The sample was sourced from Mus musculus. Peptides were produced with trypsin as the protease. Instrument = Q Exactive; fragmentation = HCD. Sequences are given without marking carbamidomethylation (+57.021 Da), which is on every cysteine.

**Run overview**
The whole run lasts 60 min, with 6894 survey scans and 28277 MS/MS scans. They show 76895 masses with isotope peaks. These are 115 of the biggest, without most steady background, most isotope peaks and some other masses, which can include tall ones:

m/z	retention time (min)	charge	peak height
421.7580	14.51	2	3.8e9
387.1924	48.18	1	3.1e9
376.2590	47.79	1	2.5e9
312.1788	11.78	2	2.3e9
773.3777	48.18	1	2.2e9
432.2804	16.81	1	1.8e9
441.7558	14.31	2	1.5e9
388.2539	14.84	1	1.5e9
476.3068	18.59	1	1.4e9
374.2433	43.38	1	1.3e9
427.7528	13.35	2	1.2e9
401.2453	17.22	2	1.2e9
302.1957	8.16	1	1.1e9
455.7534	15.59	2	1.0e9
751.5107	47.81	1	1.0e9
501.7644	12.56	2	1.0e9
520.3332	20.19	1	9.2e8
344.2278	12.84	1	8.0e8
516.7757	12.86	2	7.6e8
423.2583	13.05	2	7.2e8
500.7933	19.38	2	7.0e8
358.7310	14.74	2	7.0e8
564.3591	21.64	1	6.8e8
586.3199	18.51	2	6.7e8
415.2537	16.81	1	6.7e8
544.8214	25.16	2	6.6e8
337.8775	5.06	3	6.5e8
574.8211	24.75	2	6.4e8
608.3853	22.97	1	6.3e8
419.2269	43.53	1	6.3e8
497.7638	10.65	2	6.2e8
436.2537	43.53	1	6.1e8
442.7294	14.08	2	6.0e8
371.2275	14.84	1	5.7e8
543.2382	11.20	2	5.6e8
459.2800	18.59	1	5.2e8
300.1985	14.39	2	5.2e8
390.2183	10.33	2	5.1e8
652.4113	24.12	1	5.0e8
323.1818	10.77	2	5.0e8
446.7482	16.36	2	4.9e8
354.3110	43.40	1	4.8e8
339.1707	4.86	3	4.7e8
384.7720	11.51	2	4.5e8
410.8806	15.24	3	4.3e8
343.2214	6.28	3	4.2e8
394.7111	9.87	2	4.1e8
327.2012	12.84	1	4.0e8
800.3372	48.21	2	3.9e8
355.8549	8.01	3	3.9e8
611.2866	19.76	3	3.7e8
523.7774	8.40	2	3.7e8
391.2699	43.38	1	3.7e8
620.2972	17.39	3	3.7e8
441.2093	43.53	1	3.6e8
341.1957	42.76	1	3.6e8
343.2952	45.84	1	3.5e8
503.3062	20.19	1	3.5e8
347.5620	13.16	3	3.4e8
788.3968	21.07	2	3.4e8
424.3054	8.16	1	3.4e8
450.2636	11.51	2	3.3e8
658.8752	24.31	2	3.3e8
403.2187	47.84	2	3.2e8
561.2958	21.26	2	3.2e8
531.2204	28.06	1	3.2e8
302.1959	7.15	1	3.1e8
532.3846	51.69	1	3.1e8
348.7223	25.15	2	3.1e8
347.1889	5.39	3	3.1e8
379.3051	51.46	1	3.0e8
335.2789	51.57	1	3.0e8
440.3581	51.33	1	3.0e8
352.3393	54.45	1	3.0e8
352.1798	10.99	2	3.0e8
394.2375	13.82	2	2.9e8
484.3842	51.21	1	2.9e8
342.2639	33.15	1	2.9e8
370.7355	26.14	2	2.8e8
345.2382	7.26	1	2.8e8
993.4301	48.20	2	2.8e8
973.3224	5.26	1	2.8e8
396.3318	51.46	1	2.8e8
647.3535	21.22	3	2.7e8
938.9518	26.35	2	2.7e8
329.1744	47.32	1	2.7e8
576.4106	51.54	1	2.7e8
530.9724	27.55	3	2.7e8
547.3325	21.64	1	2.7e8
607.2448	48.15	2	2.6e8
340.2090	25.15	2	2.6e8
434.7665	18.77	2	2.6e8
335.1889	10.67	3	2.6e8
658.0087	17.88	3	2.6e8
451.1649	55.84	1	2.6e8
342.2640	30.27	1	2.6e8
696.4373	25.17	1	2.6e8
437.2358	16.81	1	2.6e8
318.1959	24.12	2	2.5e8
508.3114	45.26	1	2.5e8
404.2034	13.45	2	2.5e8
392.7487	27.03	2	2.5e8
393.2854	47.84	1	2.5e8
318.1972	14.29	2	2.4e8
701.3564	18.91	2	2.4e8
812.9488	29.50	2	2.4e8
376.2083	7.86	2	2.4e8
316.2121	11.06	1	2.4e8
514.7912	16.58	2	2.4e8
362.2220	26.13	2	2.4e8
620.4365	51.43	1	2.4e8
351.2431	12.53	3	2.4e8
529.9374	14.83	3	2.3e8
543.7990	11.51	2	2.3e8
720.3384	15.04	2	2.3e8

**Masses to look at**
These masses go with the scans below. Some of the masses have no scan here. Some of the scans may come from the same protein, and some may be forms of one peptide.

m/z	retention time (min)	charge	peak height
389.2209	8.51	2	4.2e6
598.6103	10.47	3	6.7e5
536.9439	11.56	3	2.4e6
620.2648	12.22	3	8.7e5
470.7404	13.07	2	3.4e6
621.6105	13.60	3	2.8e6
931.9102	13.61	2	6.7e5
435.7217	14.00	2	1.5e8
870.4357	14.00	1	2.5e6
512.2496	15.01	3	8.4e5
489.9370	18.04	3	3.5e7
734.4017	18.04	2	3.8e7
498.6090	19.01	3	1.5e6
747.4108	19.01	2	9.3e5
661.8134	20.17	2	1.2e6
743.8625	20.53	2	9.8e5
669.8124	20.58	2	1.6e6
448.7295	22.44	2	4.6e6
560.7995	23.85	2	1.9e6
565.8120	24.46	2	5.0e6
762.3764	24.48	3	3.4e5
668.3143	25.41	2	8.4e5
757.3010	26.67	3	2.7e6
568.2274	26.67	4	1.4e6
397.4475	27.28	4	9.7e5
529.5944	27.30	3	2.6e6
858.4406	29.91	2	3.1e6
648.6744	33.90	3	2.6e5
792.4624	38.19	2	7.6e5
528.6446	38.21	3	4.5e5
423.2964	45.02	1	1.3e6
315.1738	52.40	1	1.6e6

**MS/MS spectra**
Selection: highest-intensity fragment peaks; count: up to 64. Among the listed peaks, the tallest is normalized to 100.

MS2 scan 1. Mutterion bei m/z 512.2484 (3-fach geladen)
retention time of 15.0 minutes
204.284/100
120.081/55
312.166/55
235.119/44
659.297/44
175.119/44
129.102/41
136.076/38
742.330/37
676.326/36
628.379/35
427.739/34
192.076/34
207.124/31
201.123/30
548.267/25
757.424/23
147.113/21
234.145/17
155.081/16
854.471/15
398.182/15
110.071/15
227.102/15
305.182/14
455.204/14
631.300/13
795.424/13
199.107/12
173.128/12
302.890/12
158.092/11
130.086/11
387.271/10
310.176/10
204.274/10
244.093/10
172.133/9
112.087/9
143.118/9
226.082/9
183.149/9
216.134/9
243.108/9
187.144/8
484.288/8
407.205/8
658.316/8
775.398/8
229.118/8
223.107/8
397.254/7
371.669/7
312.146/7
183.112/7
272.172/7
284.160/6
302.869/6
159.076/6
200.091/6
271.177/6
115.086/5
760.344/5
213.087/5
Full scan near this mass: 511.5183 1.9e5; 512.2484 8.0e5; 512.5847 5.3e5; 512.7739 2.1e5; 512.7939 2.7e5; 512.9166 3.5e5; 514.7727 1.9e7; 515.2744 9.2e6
What it could be:
  [+26.0157]-AHYGGFTVQNEASK	85%
  something else	15%
Fragment assignments: [(147.11, "y1"), (234.15, "y2"), (305.18, "y3"), (548.27, "y5"), (676.33, "y6"), (775.40, "y7"), (235.12, "b2"), (398.18, "b3"), (455.20, "b4"), (659.30, "b6"), (760.34, "b7"), (129.10, "y1-18"), (130.09, "y1-17"), (216.13, "y2-18"), (658.32, "y6-18"), (742.33, "b7-18"), (371.67, "b7-18^2+"), (207.12, "a2"), (631.30, "a6"), (110.07, "imm H"), (120.08, "imm F"), (136.08, "imm Y")]

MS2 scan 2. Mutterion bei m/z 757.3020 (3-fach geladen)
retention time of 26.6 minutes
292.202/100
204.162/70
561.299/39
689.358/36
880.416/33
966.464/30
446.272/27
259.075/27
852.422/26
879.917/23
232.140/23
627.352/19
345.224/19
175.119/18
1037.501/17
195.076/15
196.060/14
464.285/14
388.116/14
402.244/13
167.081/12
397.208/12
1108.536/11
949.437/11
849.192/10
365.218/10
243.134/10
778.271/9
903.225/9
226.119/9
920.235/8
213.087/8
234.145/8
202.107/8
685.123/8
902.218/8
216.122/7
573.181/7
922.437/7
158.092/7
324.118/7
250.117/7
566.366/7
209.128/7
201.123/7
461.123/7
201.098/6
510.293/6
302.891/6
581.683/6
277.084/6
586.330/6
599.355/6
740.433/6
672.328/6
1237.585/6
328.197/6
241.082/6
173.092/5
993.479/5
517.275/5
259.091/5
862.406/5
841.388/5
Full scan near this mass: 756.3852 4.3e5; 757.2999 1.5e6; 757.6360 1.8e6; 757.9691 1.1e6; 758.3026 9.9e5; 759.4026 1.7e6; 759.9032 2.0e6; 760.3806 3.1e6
What it could be:
  EM[+15.9949]EENFALEAANYQDTIGR plus an iron(III) ion in place of three protons (+52.911 Da), site not determined	90%
Fragment assignments: [(175.12, "y1"), (232.14, "y2"), (345.22, "y3"), (446.27, "y4"), (561.30, "y5"), (689.36, "y6"), (852.42, "y7"), (966.46, "y8"), (1037.50, "y9"), (1108.54, "y10"), (1237.59, "y11"), (277.08, "b2"), (849.19, "b6"), (920.24, "b7"), (158.09, "y1-17"), (328.20, "y3-17"), (672.33, "y6-17"), (949.44, "y8-17"), (213.09, "b2-64"), (259.08, "b2-18"), (388.12, "b3-18"), (902.22, "b7-18"), (903.23, "b7-18 13C")]

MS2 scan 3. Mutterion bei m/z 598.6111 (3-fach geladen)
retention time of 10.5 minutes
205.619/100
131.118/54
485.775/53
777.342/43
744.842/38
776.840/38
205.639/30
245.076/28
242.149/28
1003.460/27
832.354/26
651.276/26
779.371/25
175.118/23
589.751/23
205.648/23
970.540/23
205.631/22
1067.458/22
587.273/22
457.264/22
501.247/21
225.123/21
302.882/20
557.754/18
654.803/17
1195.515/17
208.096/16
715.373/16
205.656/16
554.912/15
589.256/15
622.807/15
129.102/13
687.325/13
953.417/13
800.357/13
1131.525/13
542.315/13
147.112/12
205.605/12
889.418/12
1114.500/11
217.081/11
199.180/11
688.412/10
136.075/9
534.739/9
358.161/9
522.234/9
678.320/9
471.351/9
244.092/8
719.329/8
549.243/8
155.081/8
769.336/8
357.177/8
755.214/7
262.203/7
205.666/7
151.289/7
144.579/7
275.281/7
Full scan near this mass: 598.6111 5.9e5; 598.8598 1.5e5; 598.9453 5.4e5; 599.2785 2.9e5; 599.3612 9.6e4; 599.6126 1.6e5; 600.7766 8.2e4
What it could be: not identified

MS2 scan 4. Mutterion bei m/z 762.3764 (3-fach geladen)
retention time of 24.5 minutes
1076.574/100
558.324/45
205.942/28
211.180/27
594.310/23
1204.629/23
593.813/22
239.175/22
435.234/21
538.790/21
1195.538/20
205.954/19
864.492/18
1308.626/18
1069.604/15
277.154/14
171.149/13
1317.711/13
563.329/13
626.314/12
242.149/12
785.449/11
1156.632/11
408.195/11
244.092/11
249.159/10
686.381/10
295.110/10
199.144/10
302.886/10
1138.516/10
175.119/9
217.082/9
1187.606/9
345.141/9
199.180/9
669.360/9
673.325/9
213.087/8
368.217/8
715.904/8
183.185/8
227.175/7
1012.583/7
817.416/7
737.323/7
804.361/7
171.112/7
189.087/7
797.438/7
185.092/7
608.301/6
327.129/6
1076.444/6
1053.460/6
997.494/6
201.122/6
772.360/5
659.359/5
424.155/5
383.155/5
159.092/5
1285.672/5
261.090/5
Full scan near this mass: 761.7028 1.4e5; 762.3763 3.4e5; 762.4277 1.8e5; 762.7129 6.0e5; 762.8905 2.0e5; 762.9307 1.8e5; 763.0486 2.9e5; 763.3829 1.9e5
What it could be:
  GGETSEMYLIQPDTSIKPYR	99%
Fragment assignments: [(175.12, "y1"), (435.23, "y3"), (563.33, "y4"), (864.49, "y7"), (1076.57, "y9"), (538.79, "y9^2+"), (1204.63, "y10"), (1317.71, "y11"), (659.36, "y11^2+"), (715.90, "y12^2+"), (797.44, "y13^2+"), (244.09, "b3"), (345.14, "b4"), (1187.61, "y10-17"), (593.81, "y10-18^2+"), (594.31, "y10-17^2+"), (327.13, "b4-18"), (408.20, "internal-MYL"), (424.16, "internal-EMY")]

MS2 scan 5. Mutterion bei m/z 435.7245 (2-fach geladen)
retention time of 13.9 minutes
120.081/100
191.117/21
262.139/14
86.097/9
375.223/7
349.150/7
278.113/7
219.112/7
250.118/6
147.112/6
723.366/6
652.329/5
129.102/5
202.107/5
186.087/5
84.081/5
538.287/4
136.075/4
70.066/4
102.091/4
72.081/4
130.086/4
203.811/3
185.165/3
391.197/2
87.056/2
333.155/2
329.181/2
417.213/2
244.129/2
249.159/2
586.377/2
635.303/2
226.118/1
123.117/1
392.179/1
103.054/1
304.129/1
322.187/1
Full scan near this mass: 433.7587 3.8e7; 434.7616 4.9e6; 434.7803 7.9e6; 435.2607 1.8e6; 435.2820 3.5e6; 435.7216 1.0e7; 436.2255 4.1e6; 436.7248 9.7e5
What it could be:
  FANYIDK	90%
Fragment assignments: [(147.11, "y1"), (262.14, "y2"), (375.22, "y3"), (538.29, "y4"), (652.33, "y5"), (723.37, "y6"), (219.11, "b2"), (333.16, "b3"), (129.10, "y1-18"), (130.09, "y1-17"), (244.13, "y2-18"), (635.30, "y5-17"), (191.12, "a2"), (186.09, "internal-AN"), (250.12, "internal-NY-28"), (278.11, "internal-NY"), (349.15, "internal-ANY"), (391.20, "internal-NYI"), (392.18, "internal-YID"), (84.08, "imm K-17"), (86.10, "imm L/I"), (87.06, "imm N"), (120.08, "imm F"), (136.08, "imm Y")]

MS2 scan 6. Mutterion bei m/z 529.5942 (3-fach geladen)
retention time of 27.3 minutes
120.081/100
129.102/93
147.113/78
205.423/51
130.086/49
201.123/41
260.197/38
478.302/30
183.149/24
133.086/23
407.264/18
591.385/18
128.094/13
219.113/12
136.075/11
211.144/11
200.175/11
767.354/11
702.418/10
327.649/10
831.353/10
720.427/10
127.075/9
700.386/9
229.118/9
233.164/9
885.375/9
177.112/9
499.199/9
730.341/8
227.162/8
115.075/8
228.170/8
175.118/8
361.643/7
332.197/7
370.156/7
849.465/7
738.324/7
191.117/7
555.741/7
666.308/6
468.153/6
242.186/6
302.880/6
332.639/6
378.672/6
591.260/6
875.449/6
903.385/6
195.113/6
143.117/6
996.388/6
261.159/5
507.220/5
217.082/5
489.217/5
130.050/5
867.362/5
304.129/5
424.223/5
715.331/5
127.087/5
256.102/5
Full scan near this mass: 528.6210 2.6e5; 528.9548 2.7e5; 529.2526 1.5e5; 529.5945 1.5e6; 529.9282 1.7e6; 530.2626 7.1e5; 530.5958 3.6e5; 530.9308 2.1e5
What it could be:
  KVESLQEEIAFLK and an iron(III) ion in place of three protons (+52.911 Da), position not fixed by the fragments	90%
Fragment assignments: [(147.11, "y1"), (260.20, "y2"), (407.26, "y3"), (478.30, "y4"), (591.39, "y5"), (720.43, "y6"), (849.47, "y7"), (228.17, "b2"), (996.39, "b8"), (129.10, "y1-18"), (130.09, "y1-17"), (242.19, "y2-18"), (702.42, "y6-18"), (211.14, "b2-17"), (200.18, "a2"), (191.12, "internal-AF-28"), (201.12, "internal-SL"), (219.11, "internal-AF"), (233.16, "internal-FL-28"), (261.16, "internal-FL"), (332.20, "internal-IAF"), (120.08, "imm F")]

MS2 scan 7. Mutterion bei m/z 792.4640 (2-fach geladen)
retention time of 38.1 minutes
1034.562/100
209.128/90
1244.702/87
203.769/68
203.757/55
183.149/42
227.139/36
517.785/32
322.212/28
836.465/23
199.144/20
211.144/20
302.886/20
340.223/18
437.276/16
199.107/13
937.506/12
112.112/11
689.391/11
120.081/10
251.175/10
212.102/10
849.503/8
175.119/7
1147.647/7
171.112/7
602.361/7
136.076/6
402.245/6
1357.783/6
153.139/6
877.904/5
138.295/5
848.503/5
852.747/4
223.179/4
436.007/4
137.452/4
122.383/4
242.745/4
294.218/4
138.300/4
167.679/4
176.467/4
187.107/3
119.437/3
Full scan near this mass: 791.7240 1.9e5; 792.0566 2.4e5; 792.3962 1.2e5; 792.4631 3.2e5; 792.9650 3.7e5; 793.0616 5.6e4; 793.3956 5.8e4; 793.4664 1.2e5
What it could be:
  [+26.0157]-ISLPLPTFSSLNLR	85%
  something else	15%
Fragment assignments: [(175.12, "y1"), (402.25, "y3"), (602.36, "y5"), (689.39, "y6"), (836.47, "y7"), (937.51, "y8"), (1034.56, "y9"), (517.79, "y9^2+"), (1147.65, "y10"), (1244.70, "y11"), (1357.78, "y12"), (227.14, "b2"), (340.22, "b3"), (437.28, "b4"), (209.13, "b2-18"), (322.21, "b3-18"), (112.11, "a1"), (199.14, "a2"), (171.11, "internal-PT-28"), (183.15, "internal-LP-28"), (199.11, "internal-PT"), (211.14, "internal-LP"), (120.08, "imm F")]

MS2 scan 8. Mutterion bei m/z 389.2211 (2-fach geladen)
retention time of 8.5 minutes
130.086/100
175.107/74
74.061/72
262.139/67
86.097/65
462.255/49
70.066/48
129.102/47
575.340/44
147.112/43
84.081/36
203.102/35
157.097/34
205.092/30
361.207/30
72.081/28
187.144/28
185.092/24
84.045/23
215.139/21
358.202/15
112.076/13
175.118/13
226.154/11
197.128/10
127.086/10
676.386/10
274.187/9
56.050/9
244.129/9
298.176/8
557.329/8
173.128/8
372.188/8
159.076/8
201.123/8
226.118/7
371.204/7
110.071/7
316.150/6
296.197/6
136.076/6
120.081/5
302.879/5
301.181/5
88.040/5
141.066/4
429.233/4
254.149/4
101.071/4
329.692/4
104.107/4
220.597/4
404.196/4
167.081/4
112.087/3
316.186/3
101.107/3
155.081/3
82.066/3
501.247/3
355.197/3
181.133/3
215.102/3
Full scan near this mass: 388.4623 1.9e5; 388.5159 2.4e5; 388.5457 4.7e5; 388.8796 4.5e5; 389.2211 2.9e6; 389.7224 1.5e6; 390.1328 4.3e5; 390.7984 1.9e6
What it could be:
  TTLTVDK	99%
Fragment assignments: [(147.11, "y1"), (262.14, "y2"), (361.21, "y3"), (462.26, "y4"), (575.34, "y5"), (676.39, "y6"), (203.10, "b2"), (316.19, "b3"), (129.10, "y1-18"), (130.09, "y1-17"), (244.13, "y2-18"), (557.33, "y5-18"), (329.69, "y6-18^2+"), (185.09, "b2-18"), (298.18, "b3-18"), (74.06, "a1"), (175.11, "a2"), (173.13, "internal-TV-28"), (187.14, "internal-TL-28"), (197.13, "internal-TL-18"), (201.12, "internal-TV"), (215.10, "internal-VD"), (215.14, "internal-TL"), (316.15, "internal-TVD"), (429.23, "internal-LTVD"), (72.08, "imm V"), (84.08, "imm K-17"), (86.10, "imm L/I"), (88.04, "imm D"), (101.11, "imm K")]

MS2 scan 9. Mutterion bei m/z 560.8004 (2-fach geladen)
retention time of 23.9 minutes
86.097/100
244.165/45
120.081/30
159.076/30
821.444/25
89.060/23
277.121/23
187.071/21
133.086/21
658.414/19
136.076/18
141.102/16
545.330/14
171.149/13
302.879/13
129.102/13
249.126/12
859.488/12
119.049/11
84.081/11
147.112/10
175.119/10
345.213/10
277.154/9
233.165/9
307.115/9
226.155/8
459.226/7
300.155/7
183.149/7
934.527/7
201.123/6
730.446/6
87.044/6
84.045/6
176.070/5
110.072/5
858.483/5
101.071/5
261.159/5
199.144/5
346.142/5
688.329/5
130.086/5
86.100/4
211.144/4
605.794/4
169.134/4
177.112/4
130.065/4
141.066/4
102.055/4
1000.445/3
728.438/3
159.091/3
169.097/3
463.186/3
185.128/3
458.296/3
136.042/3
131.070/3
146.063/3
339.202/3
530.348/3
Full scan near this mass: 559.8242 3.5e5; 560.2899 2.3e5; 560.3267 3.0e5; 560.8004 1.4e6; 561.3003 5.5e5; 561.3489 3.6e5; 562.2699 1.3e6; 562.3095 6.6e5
What it could be:
  DALM[+31.9898]ISLTPK	90%
Fragment assignments: [(147.11, "y1"), (244.17, "y2"), (345.21, "y3"), (458.30, "y4"), (545.33, "y5"), (658.41, "y6"), (821.44, "y7"), (934.53, "y8"), (187.07, "b2"), (300.16, "b3"), (463.19, "b4"), (129.10, "y1-18"), (130.09, "y1-17"), (226.16, "y2-18"), (159.08, "a2"), (185.13, "internal-AL"), (201.12, "internal-IS"), (249.13, "internal-LM[+31.9898]-28"), (277.12, "internal-LM[+31.9898]"), (84.08, "imm K-17"), (86.10, "imm L/I")]

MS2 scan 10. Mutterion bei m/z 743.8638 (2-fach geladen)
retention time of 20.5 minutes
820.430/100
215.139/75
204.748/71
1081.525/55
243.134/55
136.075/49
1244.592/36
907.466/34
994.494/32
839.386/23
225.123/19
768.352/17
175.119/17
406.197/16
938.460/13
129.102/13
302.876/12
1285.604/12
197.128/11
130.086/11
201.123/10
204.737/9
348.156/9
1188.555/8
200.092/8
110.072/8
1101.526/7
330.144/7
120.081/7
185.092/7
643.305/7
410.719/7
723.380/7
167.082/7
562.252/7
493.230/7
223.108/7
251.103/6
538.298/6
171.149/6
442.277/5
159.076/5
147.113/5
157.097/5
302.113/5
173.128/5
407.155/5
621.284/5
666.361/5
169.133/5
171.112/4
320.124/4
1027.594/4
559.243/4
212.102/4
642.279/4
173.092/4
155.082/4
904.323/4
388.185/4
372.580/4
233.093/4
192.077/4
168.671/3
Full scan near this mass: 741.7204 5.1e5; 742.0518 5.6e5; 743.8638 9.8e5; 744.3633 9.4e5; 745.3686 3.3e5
What it could be:
  [+42.0106]-SLYSSSPGGAYVTR	80%
  something else	20%
Fragment assignments: [(175.12, "y1"), (538.30, "y4"), (666.36, "y6"), (723.38, "y7"), (820.43, "y8"), (410.72, "y8^2+"), (907.47, "y9"), (994.49, "y10"), (1081.53, "y11"), (1244.59, "y12"), (243.13, "b2"), (406.20, "b3"), (493.23, "b4"), (225.12, "b2-18"), (388.19, "b3-18"), (562.25, "b5-18"), (215.14, "a2"), (155.08, "internal-PG"), (157.10, "internal-SP-28"), (167.08, "internal-SP-18"), (173.13, "internal-VT-28"), (185.09, "internal-SP"), (201.12, "internal-VT"), (212.10, "internal-PGG"), (223.11, "internal-YS-28"), (233.09, "internal-YS-18"), (251.10, "internal-YS"), (136.08, "imm Y")]

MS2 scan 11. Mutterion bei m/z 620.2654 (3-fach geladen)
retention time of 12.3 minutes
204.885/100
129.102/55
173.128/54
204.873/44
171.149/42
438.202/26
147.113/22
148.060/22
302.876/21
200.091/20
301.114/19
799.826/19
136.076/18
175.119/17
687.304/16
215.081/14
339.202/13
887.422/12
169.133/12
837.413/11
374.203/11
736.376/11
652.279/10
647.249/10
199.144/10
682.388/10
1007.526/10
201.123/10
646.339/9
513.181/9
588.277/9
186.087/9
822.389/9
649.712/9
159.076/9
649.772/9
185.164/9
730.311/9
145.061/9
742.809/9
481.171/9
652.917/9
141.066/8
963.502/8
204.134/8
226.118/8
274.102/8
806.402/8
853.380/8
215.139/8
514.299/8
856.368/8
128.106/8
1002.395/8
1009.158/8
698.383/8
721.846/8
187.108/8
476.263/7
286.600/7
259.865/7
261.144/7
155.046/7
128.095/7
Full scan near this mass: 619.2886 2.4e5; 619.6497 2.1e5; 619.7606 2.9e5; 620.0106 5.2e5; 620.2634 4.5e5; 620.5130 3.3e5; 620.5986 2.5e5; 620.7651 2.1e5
What it could be:
  DGQVINETSQHHDDLE + a sodium ion in place of a proton (+21.982 Da) (site open)	40%
  something else	60%
Fragment assignments: [(148.06, "y1"), (261.14, "y2"), (513.18, "y4"), (1002.40, "y8"), (730.31, "y12^2+"), (301.11, "b3"), (799.83, "b14^2+"), (856.37, "b15^2+"), (155.05, "b2-18"), (145.06, "a2")]

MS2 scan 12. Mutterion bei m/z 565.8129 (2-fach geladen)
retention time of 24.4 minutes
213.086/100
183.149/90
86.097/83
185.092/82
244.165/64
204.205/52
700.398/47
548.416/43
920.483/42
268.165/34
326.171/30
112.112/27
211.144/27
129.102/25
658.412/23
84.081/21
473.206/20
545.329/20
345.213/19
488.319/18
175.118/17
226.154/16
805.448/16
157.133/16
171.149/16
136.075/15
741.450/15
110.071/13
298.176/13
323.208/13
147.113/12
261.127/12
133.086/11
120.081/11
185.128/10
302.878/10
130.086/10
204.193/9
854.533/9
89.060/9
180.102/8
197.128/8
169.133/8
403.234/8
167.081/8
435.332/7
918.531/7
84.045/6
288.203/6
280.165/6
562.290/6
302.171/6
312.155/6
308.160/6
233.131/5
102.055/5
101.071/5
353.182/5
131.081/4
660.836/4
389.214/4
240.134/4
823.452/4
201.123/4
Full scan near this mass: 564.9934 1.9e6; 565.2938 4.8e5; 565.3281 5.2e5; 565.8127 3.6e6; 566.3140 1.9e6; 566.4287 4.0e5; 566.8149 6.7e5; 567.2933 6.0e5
Against scan 9, this peptide measures about 10.03 Da heavier. Shared peaks include scan 9's y1, y2, y3, y5 and y6. Shifted by that mass: that scan's b4 to 473.21.
What it could be:
  [+26.0157]-DALM[+15.9949]ISLTPK	80%
  something else	20%
Fragment assignments: [(147.11, "y1"), (244.17, "y2"), (345.21, "y3"), (545.33, "y5"), (658.41, "y6"), (805.45, "y7"), (918.53, "y8"), (213.09, "b2"), (326.17, "b3"), (473.21, "b4"), (129.10, "y1-18"), (130.09, "y1-17"), (226.15, "y2-18"), (741.45, "y7-64"), (854.53, "y8-64"), (308.16, "b3-18"), (823.45, "b8-64"), (185.09, "a2"), (298.18, "a3"), (157.13, "internal-AL-28"), (185.13, "internal-AL"), (201.12, "internal-IS"), (233.13, "internal-LM[+15.9949]-28"), (261.13, "internal-LM[+15.9949]"), (302.17, "internal-SLT"), (84.08, "imm K-17"), (86.10, "imm L/I")]

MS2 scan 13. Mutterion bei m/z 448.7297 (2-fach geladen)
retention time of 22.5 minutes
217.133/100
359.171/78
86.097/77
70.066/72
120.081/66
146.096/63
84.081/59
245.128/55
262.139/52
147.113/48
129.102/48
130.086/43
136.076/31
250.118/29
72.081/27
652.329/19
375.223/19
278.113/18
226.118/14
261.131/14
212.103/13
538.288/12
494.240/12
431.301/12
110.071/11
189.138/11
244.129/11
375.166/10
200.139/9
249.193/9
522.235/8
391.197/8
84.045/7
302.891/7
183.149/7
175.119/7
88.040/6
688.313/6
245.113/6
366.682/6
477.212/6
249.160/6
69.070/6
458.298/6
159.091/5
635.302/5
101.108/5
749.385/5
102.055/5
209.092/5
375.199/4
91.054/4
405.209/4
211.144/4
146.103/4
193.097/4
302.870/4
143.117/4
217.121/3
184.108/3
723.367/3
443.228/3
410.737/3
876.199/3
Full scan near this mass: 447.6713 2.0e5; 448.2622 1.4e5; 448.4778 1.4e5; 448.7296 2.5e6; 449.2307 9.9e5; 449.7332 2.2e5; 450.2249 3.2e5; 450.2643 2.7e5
Against scan 5, this peptide measures about 26.01 Da heavier. Shared peaks include that scan's y1, y2, y3, y4, y5 and y6. Shifted by that mass: scan 5's b2 to 245.13, b3 to 359.17.
What it could be:
  [+26.0157]-FANYIDK	90%
Fragment assignments: [(147.11, "y1"), (262.14, "y2"), (375.22, "y3"), (538.29, "y4"), (652.33, "y5"), (723.37, "y6"), (245.13, "b2"), (359.17, "b3"), (522.24, "b4"), (129.10, "y1-18"), (130.09, "y1-17"), (244.13, "y2-18"), (245.11, "y2-17"), (261.13, "y4-17^2+"), (635.30, "y5-17"), (146.10, "a1"), (217.13, "a2"), (494.24, "a4"), (250.12, "internal-NY-28"), (278.11, "internal-NY"), (391.20, "internal-NYI"), (84.08, "imm K-17"), (86.10, "imm L/I"), (88.04, "imm D"), (101.11, "imm K"), (120.08, "imm F"), (136.08, "imm Y")]

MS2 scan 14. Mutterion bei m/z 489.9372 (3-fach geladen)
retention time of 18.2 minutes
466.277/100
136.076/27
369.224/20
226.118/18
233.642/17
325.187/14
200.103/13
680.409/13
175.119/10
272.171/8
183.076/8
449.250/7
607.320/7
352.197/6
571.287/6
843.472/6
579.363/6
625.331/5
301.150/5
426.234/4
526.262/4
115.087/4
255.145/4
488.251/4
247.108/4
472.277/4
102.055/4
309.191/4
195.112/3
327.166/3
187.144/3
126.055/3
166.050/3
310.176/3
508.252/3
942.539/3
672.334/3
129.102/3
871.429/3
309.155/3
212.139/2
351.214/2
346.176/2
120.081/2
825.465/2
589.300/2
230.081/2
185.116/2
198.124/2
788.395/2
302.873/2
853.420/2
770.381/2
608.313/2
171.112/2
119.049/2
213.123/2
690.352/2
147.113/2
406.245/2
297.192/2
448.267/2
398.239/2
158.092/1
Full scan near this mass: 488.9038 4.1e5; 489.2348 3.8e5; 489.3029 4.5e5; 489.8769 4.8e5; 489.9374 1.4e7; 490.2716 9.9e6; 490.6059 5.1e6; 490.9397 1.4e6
What it could be:
  AQTPQVYTIPPPR	99%
Fragment assignments: [(175.12, "y1"), (272.17, "y2"), (369.22, "y3"), (185.12, "y3^2+"), (466.28, "y4"), (233.64, "y4^2+"), (579.36, "y5"), (680.41, "y6"), (843.47, "y7"), (942.54, "y8"), (200.10, "b2"), (301.15, "b3"), (526.26, "b5"), (625.33, "b6"), (788.40, "b7"), (158.09, "y1-17"), (255.15, "y2-17"), (351.21, "y3-18"), (352.20, "y3-17"), (448.27, "y4-18"), (449.25, "y4-17"), (825.47, "y7-18"), (183.08, "b2-17"), (508.25, "b5-18"), (607.32, "b6-18"), (770.38, "b7-18"), (871.43, "b8-18"), (195.11, "internal-PP"), (198.12, "internal-PQ-28"), (226.12, "internal-PQ"), (309.16, "internal-QTP-18"), (325.19, "internal-PQV"), (327.17, "internal-QTP"), (426.23, "internal-TPQV"), (488.25, "internal-PQVY"), (589.30, "internal-PQVYT"), (136.08, "imm Y")]

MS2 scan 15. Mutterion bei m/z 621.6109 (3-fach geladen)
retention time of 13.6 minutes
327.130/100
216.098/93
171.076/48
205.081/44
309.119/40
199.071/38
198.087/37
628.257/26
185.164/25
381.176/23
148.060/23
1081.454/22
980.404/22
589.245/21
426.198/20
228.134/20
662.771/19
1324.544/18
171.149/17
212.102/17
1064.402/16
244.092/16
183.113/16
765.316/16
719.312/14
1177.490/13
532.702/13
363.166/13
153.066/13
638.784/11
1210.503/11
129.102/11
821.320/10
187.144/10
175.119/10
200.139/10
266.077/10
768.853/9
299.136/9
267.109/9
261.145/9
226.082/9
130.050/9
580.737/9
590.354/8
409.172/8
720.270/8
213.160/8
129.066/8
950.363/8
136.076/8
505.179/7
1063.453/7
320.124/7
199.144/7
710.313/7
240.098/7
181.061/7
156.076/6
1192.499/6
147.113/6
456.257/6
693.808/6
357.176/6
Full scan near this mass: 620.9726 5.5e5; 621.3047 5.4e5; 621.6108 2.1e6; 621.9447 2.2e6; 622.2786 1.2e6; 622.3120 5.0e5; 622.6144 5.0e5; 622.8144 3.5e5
What it could be:
  [+26.0157]-DGQVINETSQHHDDLE	85%
  something else	15%
Fragment assignments: [(148.06, "y1"), (261.15, "y2"), (628.26, "y5"), (765.32, "y6"), (980.40, "y8"), (1081.45, "y9"), (1210.50, "y10"), (1324.54, "y11"), (662.77, "y11^2+"), (719.31, "y12^2+"), (768.85, "y13^2+"), (199.07, "b2"), (327.13, "b3"), (426.20, "b4"), (130.05, "y1-18"), (1063.45, "y9-18"), (710.31, "y12-18^2+"), (181.06, "b2-18"), (309.12, "b3-18"), (409.17, "b4-17"), (171.08, "a2"), (299.14, "a3"), (185.16, "internal-VI-28"), (198.09, "internal-SQ-18"), (200.14, "internal-QV-28"), (213.16, "internal-VI"), (216.10, "internal-SQ"), (226.08, "internal-NE-18"), (228.13, "internal-QV"), (244.09, "internal-NE"), (357.18, "internal-INE"), (505.18, "internal-HHDD")]

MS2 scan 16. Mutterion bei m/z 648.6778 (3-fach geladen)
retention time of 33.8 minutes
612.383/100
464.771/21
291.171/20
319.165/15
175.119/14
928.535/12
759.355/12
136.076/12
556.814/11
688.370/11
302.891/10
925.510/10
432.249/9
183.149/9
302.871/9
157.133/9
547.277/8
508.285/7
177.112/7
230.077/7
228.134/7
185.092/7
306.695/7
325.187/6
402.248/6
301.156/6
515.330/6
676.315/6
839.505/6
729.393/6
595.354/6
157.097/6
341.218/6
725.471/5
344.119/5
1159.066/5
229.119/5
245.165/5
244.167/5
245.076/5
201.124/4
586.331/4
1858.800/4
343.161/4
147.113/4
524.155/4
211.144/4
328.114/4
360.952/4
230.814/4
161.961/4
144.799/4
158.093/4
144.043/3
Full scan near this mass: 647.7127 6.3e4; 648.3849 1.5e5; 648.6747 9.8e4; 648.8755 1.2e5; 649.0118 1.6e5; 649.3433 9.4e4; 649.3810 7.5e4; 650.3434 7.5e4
What it could be:
  [+42.0106]-LYIDETVNDNIPLNLR	85%
  something else	15%
Fragment assignments: [(175.12, "y1"), (402.25, "y3"), (515.33, "y4"), (612.38, "y5"), (306.70, "y5^2+"), (725.47, "y6"), (839.51, "y7"), (319.17, "b2"), (432.25, "b3"), (547.28, "b4"), (676.32, "b5"), (158.09, "y1-17"), (595.35, "y5-17"), (301.16, "b2-18"), (759.36, "b6-18"), (291.17, "a2"), (183.15, "internal-IP-28"), (201.12, "internal-TV"), (211.14, "internal-IP"), (228.13, "internal-NI"), (229.12, "internal-ID"), (230.08, "internal-ND"), (245.08, "internal-DE"), (325.19, "internal-NIP"), (341.22, "internal-LNL"), (343.16, "internal-DNI"), (344.12, "internal-NDN"), (136.08, "imm Y")]

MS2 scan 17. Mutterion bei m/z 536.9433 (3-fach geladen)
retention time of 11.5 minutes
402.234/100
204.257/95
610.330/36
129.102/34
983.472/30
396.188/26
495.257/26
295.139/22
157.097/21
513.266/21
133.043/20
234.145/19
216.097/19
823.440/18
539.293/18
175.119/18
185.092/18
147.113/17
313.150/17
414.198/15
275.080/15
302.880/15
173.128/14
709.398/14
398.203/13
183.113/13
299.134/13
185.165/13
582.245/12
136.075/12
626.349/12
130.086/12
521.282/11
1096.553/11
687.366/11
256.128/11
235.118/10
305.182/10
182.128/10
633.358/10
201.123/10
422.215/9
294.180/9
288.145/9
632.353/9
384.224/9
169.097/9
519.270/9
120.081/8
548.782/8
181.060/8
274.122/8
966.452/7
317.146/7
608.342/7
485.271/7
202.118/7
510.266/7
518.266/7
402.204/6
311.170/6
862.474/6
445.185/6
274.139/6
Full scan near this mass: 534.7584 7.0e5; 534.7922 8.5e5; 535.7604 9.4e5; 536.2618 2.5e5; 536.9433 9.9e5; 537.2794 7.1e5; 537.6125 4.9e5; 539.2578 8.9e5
What it could be:
  PSQTVICNVAHPASK	99%
Fragment assignments: [(147.11, "y1"), (234.15, "y2"), (305.18, "y3"), (402.23, "y4"), (539.29, "y5"), (610.33, "y6"), (709.40, "y7"), (823.44, "y8"), (983.47, "y9"), (1096.55, "y10"), (548.78, "y10^2+"), (185.09, "b2"), (313.15, "b3"), (414.20, "b4"), (513.27, "b5"), (626.35, "b6"), (129.10, "y1-18"), (130.09, "y1-17"), (384.22, "y4-18"), (521.28, "y5-18"), (966.45, "y9-17"), (295.14, "b3-18"), (396.19, "b4-18"), (495.26, "b5-18"), (608.34, "b6-18"), (157.10, "a2"), (485.27, "a5"), (169.10, "internal-PA"), (173.13, "internal-TV-28"), (183.11, "internal-TV-18"), (201.12, "internal-TV"), (216.10, "internal-SQ"), (235.12, "internal-HP"), (256.13, "internal-PAS"), (274.12, "internal-IC"), (275.08, "internal-CN"), (299.13, "internal-SQT-18"), (317.15, "internal-SQT"), (422.22, "internal-NVAH"), (445.19, "internal-CNVA"), (133.04, "imm C(cam)")]

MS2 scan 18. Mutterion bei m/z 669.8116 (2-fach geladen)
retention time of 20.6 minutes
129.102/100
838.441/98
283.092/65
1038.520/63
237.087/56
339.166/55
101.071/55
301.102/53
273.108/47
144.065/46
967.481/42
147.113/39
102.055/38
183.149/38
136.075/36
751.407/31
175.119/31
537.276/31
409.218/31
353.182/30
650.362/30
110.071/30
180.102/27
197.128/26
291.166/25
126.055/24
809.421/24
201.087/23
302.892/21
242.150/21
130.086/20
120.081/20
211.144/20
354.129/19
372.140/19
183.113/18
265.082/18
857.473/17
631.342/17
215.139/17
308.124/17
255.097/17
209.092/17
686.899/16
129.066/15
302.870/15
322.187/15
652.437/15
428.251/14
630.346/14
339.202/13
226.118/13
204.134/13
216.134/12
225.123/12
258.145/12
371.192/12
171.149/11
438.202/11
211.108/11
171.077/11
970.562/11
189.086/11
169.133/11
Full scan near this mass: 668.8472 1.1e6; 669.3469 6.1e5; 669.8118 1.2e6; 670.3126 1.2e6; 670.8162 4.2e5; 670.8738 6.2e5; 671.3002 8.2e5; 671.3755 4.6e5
What it could be:
  [+42.0106]-EEAESTLQSFR	65%
  something else	35%
Fragment assignments: [(175.12, "y1"), (322.19, "y2"), (409.22, "y3"), (537.28, "y4"), (650.36, "y5"), (751.41, "y6"), (838.44, "y7"), (967.48, "y8"), (1038.52, "y9"), (301.10, "b2"), (372.14, "b3"), (283.09, "b2-18"), (354.13, "b3-18"), (144.07, "a1"), (273.11, "a2"), (101.07, "imm Q"), (102.06, "imm E"), (120.08, "imm F")]

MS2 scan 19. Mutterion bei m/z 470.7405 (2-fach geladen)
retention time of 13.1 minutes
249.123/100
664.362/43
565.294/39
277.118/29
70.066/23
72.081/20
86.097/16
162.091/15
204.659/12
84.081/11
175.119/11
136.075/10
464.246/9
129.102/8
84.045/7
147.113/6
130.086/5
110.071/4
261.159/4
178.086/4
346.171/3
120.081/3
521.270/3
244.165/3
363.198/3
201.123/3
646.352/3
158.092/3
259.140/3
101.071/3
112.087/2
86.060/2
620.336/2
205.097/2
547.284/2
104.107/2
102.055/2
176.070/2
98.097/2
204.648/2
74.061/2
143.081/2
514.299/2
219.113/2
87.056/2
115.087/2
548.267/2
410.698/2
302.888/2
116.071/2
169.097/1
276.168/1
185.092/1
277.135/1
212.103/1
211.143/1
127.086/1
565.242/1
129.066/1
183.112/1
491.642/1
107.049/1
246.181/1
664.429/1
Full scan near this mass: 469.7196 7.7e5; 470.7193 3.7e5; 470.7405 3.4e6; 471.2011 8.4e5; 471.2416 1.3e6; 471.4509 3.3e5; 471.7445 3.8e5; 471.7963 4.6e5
What it could be:
  [+26.0157]-SYVTTSTR	80%
  something else	20%
Fragment assignments: [(175.12, "y1"), (276.17, "y2"), (363.20, "y3"), (464.25, "y4"), (565.29, "y5"), (664.36, "y6"), (277.12, "b2"), (158.09, "y1-17"), (259.14, "y2-17"), (346.17, "y3-17"), (547.28, "y5-18"), (548.27, "y5-17"), (646.35, "y6-18"), (86.06, "a1"), (249.12, "a2"), (183.11, "internal-VT-18"), (201.12, "internal-VT"), (72.08, "imm V"), (74.06, "imm T"), (112.09, "imm R-17"), (136.08, "imm Y")]

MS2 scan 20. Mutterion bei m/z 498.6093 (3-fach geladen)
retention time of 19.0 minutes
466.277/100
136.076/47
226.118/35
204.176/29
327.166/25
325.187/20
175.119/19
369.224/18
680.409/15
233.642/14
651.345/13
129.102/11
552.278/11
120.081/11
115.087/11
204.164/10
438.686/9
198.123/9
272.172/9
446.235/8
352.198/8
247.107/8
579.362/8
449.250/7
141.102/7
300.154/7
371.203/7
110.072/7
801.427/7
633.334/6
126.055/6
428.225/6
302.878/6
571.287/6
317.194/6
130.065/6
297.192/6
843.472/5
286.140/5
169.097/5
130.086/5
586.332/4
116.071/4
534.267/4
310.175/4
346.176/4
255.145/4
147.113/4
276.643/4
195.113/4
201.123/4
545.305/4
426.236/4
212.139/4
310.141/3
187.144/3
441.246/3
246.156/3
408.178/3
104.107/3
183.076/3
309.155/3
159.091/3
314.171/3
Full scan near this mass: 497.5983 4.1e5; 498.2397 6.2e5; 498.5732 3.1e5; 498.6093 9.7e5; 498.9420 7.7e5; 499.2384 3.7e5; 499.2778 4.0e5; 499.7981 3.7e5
Compared with scan 14, this peptide measures about 26.02 Da heavier. Recurring here: that scan's y1, y2, y3, y4, y4^2+, y5, y6 and y7. Shifted by that mass: scan 14's b2 to 226.12, b3 to 327.17, b5 to 552.28, b6 to 651.35.
What it could be:
  [+26.0157]-AQTPQVYTIPPPR	85%
  something else	15%
Fragment assignments: [(175.12, "y1"), (272.17, "y2"), (369.22, "y3"), (466.28, "y4"), (233.64, "y4^2+"), (579.36, "y5"), (680.41, "y6"), (843.47, "y7"), (226.12, "b2"), (327.17, "b3"), (552.28, "b5"), (651.35, "b6"), (255.15, "y2-17"), (352.20, "y3-17"), (449.25, "y4-17"), (309.16, "b3-18"), (310.14, "b3-17"), (534.27, "b5-18"), (633.33, "b6-18"), (198.12, "a2"), (195.11, "internal-PP"), (325.19, "internal-PQV"), (426.24, "internal-TPQV"), (136.08, "imm Y")]

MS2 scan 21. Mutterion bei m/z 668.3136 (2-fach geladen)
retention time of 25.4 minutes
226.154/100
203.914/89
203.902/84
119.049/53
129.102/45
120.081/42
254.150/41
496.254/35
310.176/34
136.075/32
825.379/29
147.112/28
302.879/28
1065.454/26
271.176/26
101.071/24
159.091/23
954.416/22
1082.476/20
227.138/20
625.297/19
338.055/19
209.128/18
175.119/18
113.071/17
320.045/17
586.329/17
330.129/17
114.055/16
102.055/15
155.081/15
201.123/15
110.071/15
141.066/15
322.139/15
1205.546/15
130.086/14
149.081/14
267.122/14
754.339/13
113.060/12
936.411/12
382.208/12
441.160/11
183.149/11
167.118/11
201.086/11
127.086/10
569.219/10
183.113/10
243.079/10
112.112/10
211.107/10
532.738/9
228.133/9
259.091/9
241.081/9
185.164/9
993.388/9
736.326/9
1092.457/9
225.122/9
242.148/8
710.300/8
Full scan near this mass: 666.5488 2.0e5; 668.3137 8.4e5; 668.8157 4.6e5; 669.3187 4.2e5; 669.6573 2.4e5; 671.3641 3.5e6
What it could be:
  [+26.0157]-NLQEAEEWYK	90%
Fragment assignments: [(147.11, "y1"), (310.18, "y2"), (496.25, "y3"), (625.30, "y4"), (754.34, "y5"), (825.38, "y6"), (954.42, "y7"), (1082.48, "y8"), (141.07, "b1"), (254.15, "b2"), (382.21, "b3"), (129.10, "y1-18"), (130.09, "y1-17"), (736.33, "y5-18"), (936.41, "y7-18"), (1065.45, "y8-17"), (532.74, "y8-18^2+"), (113.07, "a1"), (226.15, "a2"), (330.13, "internal-EAE"), (101.07, "imm Q"), (102.06, "imm E"), (136.08, "imm Y"), (159.09, "imm W")]

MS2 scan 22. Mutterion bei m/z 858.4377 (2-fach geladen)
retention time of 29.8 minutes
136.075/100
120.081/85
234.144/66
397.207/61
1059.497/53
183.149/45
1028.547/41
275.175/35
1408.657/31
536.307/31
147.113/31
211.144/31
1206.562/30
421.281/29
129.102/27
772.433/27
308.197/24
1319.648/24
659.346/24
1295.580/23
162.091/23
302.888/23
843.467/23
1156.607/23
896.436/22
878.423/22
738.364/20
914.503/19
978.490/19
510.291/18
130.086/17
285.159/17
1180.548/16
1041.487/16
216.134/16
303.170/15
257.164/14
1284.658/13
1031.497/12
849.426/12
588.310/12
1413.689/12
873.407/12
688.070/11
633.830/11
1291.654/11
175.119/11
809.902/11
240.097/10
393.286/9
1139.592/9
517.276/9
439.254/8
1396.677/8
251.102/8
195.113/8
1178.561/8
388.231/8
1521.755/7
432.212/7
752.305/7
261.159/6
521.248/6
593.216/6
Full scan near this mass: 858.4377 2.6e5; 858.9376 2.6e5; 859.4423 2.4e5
What it could be:
  PPILDSDGTYFLYSK	90%
Fragment assignments: [(147.11, "y1"), (234.14, "y2"), (397.21, "y3"), (510.29, "y4"), (978.49, "y8"), (1180.55, "y10"), (1295.58, "y11"), (1408.66, "y12"), (1521.76, "y13"), (809.90, "y14^2+"), (195.11, "b2"), (308.20, "b3"), (421.28, "b4"), (536.31, "b5"), (738.36, "b7"), (896.44, "b9"), (1059.50, "b10"), (1206.56, "b11"), (1319.65, "b12"), (129.10, "y1-18"), (130.09, "y1-17"), (216.13, "y2-18"), (878.42, "b9-18"), (1041.49, "b10-18"), (393.29, "a4"), (1031.50, "a10"), (1291.65, "a12"), (849.43, "parent-18^2+"), (183.15, "internal-PI-28"), (211.14, "internal-PI"), (251.10, "internal-YS"), (261.16, "internal-FL"), (439.25, "internal-PILD"), (120.08, "imm F"), (136.08, "imm Y")]

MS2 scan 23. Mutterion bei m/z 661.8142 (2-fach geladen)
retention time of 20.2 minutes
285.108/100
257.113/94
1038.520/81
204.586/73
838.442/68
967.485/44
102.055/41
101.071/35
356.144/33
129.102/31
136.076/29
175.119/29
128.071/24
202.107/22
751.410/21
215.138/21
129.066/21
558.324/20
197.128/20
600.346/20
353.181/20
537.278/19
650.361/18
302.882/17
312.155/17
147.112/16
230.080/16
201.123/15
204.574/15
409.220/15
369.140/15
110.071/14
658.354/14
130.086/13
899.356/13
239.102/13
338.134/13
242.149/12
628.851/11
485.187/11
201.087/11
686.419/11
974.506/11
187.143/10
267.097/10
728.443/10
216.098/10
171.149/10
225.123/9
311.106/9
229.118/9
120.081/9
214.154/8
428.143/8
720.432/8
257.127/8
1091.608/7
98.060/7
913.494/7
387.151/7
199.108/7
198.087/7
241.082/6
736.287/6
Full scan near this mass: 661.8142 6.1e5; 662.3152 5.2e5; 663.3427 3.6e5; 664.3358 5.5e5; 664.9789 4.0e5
What it could be:
  [+26.0157]-EEAESTLQSFR	80%
  something else	20%
Fragment assignments: [(175.12, "y1"), (409.22, "y3"), (537.28, "y4"), (650.36, "y5"), (751.41, "y6"), (838.44, "y7"), (967.49, "y8"), (1038.52, "y9"), (285.11, "b2"), (356.14, "b3"), (485.19, "b4"), (267.10, "b2-18"), (338.13, "b3-18"), (128.07, "a1"), (257.11, "a2"), (187.14, "internal-TL-28"), (197.13, "internal-TL-18"), (198.09, "internal-QS-18"), (201.09, "internal-EA"), (214.15, "internal-LQ-28"), (215.14, "internal-TL"), (216.10, "internal-QS"), (242.15, "internal-LQ"), (101.07, "imm Q"), (102.06, "imm E"), (120.08, "imm F")]

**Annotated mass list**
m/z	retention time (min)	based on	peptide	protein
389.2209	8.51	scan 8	TTLTVDK	Ig heavy chain V region 93G7 (P01746)
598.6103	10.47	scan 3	unassigned	-
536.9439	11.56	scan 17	PSQTVICNVAHPASK	Ig gamma-3 chain C region (P03987)
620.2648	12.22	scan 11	DGQVINETSQHHDDLE + a sodium ion in place of a proton (+21.982 Da) (site open) (only a guess)	Vim, if the peptide is right
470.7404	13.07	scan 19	[+26.0157]-SYVTTSTR (uncertain)	Vim, if the peptide is right
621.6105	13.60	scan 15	[+26.0157]-DGQVINETSQHHDDLE	Vim
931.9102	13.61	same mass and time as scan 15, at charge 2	[+26.0157]-DGQVINETSQHHDDLE	Vim
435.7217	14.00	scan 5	FANYIDK	Vim
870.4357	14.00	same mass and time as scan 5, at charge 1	FANYIDK	Vim
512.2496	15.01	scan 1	[+26.0157]-AHYGGFTVQNEASK	Fgb
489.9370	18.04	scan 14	AQTPQVYTIPPPR	Ig gamma-3 chain C region (P03987)
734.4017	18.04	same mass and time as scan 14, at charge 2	AQTPQVYTIPPPR	Ig gamma-3 chain C region (P03987)
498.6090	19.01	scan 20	[+26.0157]-AQTPQVYTIPPPR	Ig gamma-3 chain C region (P03987)
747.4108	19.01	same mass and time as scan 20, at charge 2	[+26.0157]-AQTPQVYTIPPPR	Ig gamma-3 chain C region (P03987)
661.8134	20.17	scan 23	[+26.0157]-EEAESTLQSFR (uncertain)	Vim, if the peptide is right
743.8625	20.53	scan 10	[+42.0106]-SLYSSSPGGAYVTR (uncertain)	Vim, if the peptide is right
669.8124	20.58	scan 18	[+42.0106]-EEAESTLQSFR (uncertain)	Vim, if the peptide is right
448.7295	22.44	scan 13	[+26.0157]-FANYIDK	Vim
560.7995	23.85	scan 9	DALM[+31.9898]ISLTPK	Ig gamma-3 chain C region (P03987)
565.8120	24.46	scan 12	[+26.0157]-DALM[+15.9949]ISLTPK (uncertain)	Ig gamma-3 chain C region (P03987), if the peptide is right
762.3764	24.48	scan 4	GGETSEMYLIQPDTSIKPYR	Fgb
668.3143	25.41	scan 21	[+26.0157]-NLQEAEEWYK	Vim (or a close relative)
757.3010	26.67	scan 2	EM[+15.9949]EENFALEAANYQDTIGR and an iron(III) ion in place of three protons (+52.911 Da), position not fixed by the fragments	Vim
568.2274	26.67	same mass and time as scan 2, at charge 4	EM[+15.9949]EENFALEAANYQDTIGR + an iron(III) ion in place of three protons (+52.911 Da) (site open)	Vim
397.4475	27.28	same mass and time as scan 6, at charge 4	KVESLQEEIAFLK with an iron(III) ion in place of three protons (+52.911 Da); the site is not settled	Vim
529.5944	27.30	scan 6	KVESLQEEIAFLK, carrying an iron(III) ion in place of three protons (+52.911 Da) at an undetermined site	Vim
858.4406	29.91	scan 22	PPILDSDGTYFLYSK	Ig gamma-3 chain C region (P03987)
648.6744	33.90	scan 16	[+42.0106]-LYIDETVNDNIPLNLR	Fgb
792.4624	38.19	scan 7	[+26.0157]-ISLPLPTFSSLNLR	Vim
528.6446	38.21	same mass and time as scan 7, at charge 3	[+26.0157]-ISLPLPTFSSLNLR	Vim
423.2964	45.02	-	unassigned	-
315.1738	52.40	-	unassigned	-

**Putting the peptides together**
- Scans 1, 4 and 16: 3 peptides of Fibrinogen beta chain (Fgb, Q8K0E8). These scans cover residues 171-186, 238-257 and 344-357 of its 481 residues.
- Scans 2, 5, 6, 7, 13, 15 and 21: 6 peptides of Vimentin (Vim, P20152). These scans cover residues 114-120, 223-235, 283-292, 346-364, 411-424 and 451-466 of its 466 residues. 1 of the peptides could also come from a close relative. Scans 10, 11, 18, 19 and 23 may belong here too.
- Scans 9, 14, 17, 20 and 22: 4 peptides of Ig gamma-3 chain C region (P03987). These scans cover residues 75-89, 131-140, 225-237 and 277-291 of its 398 residues. Scan 12 may belong here too.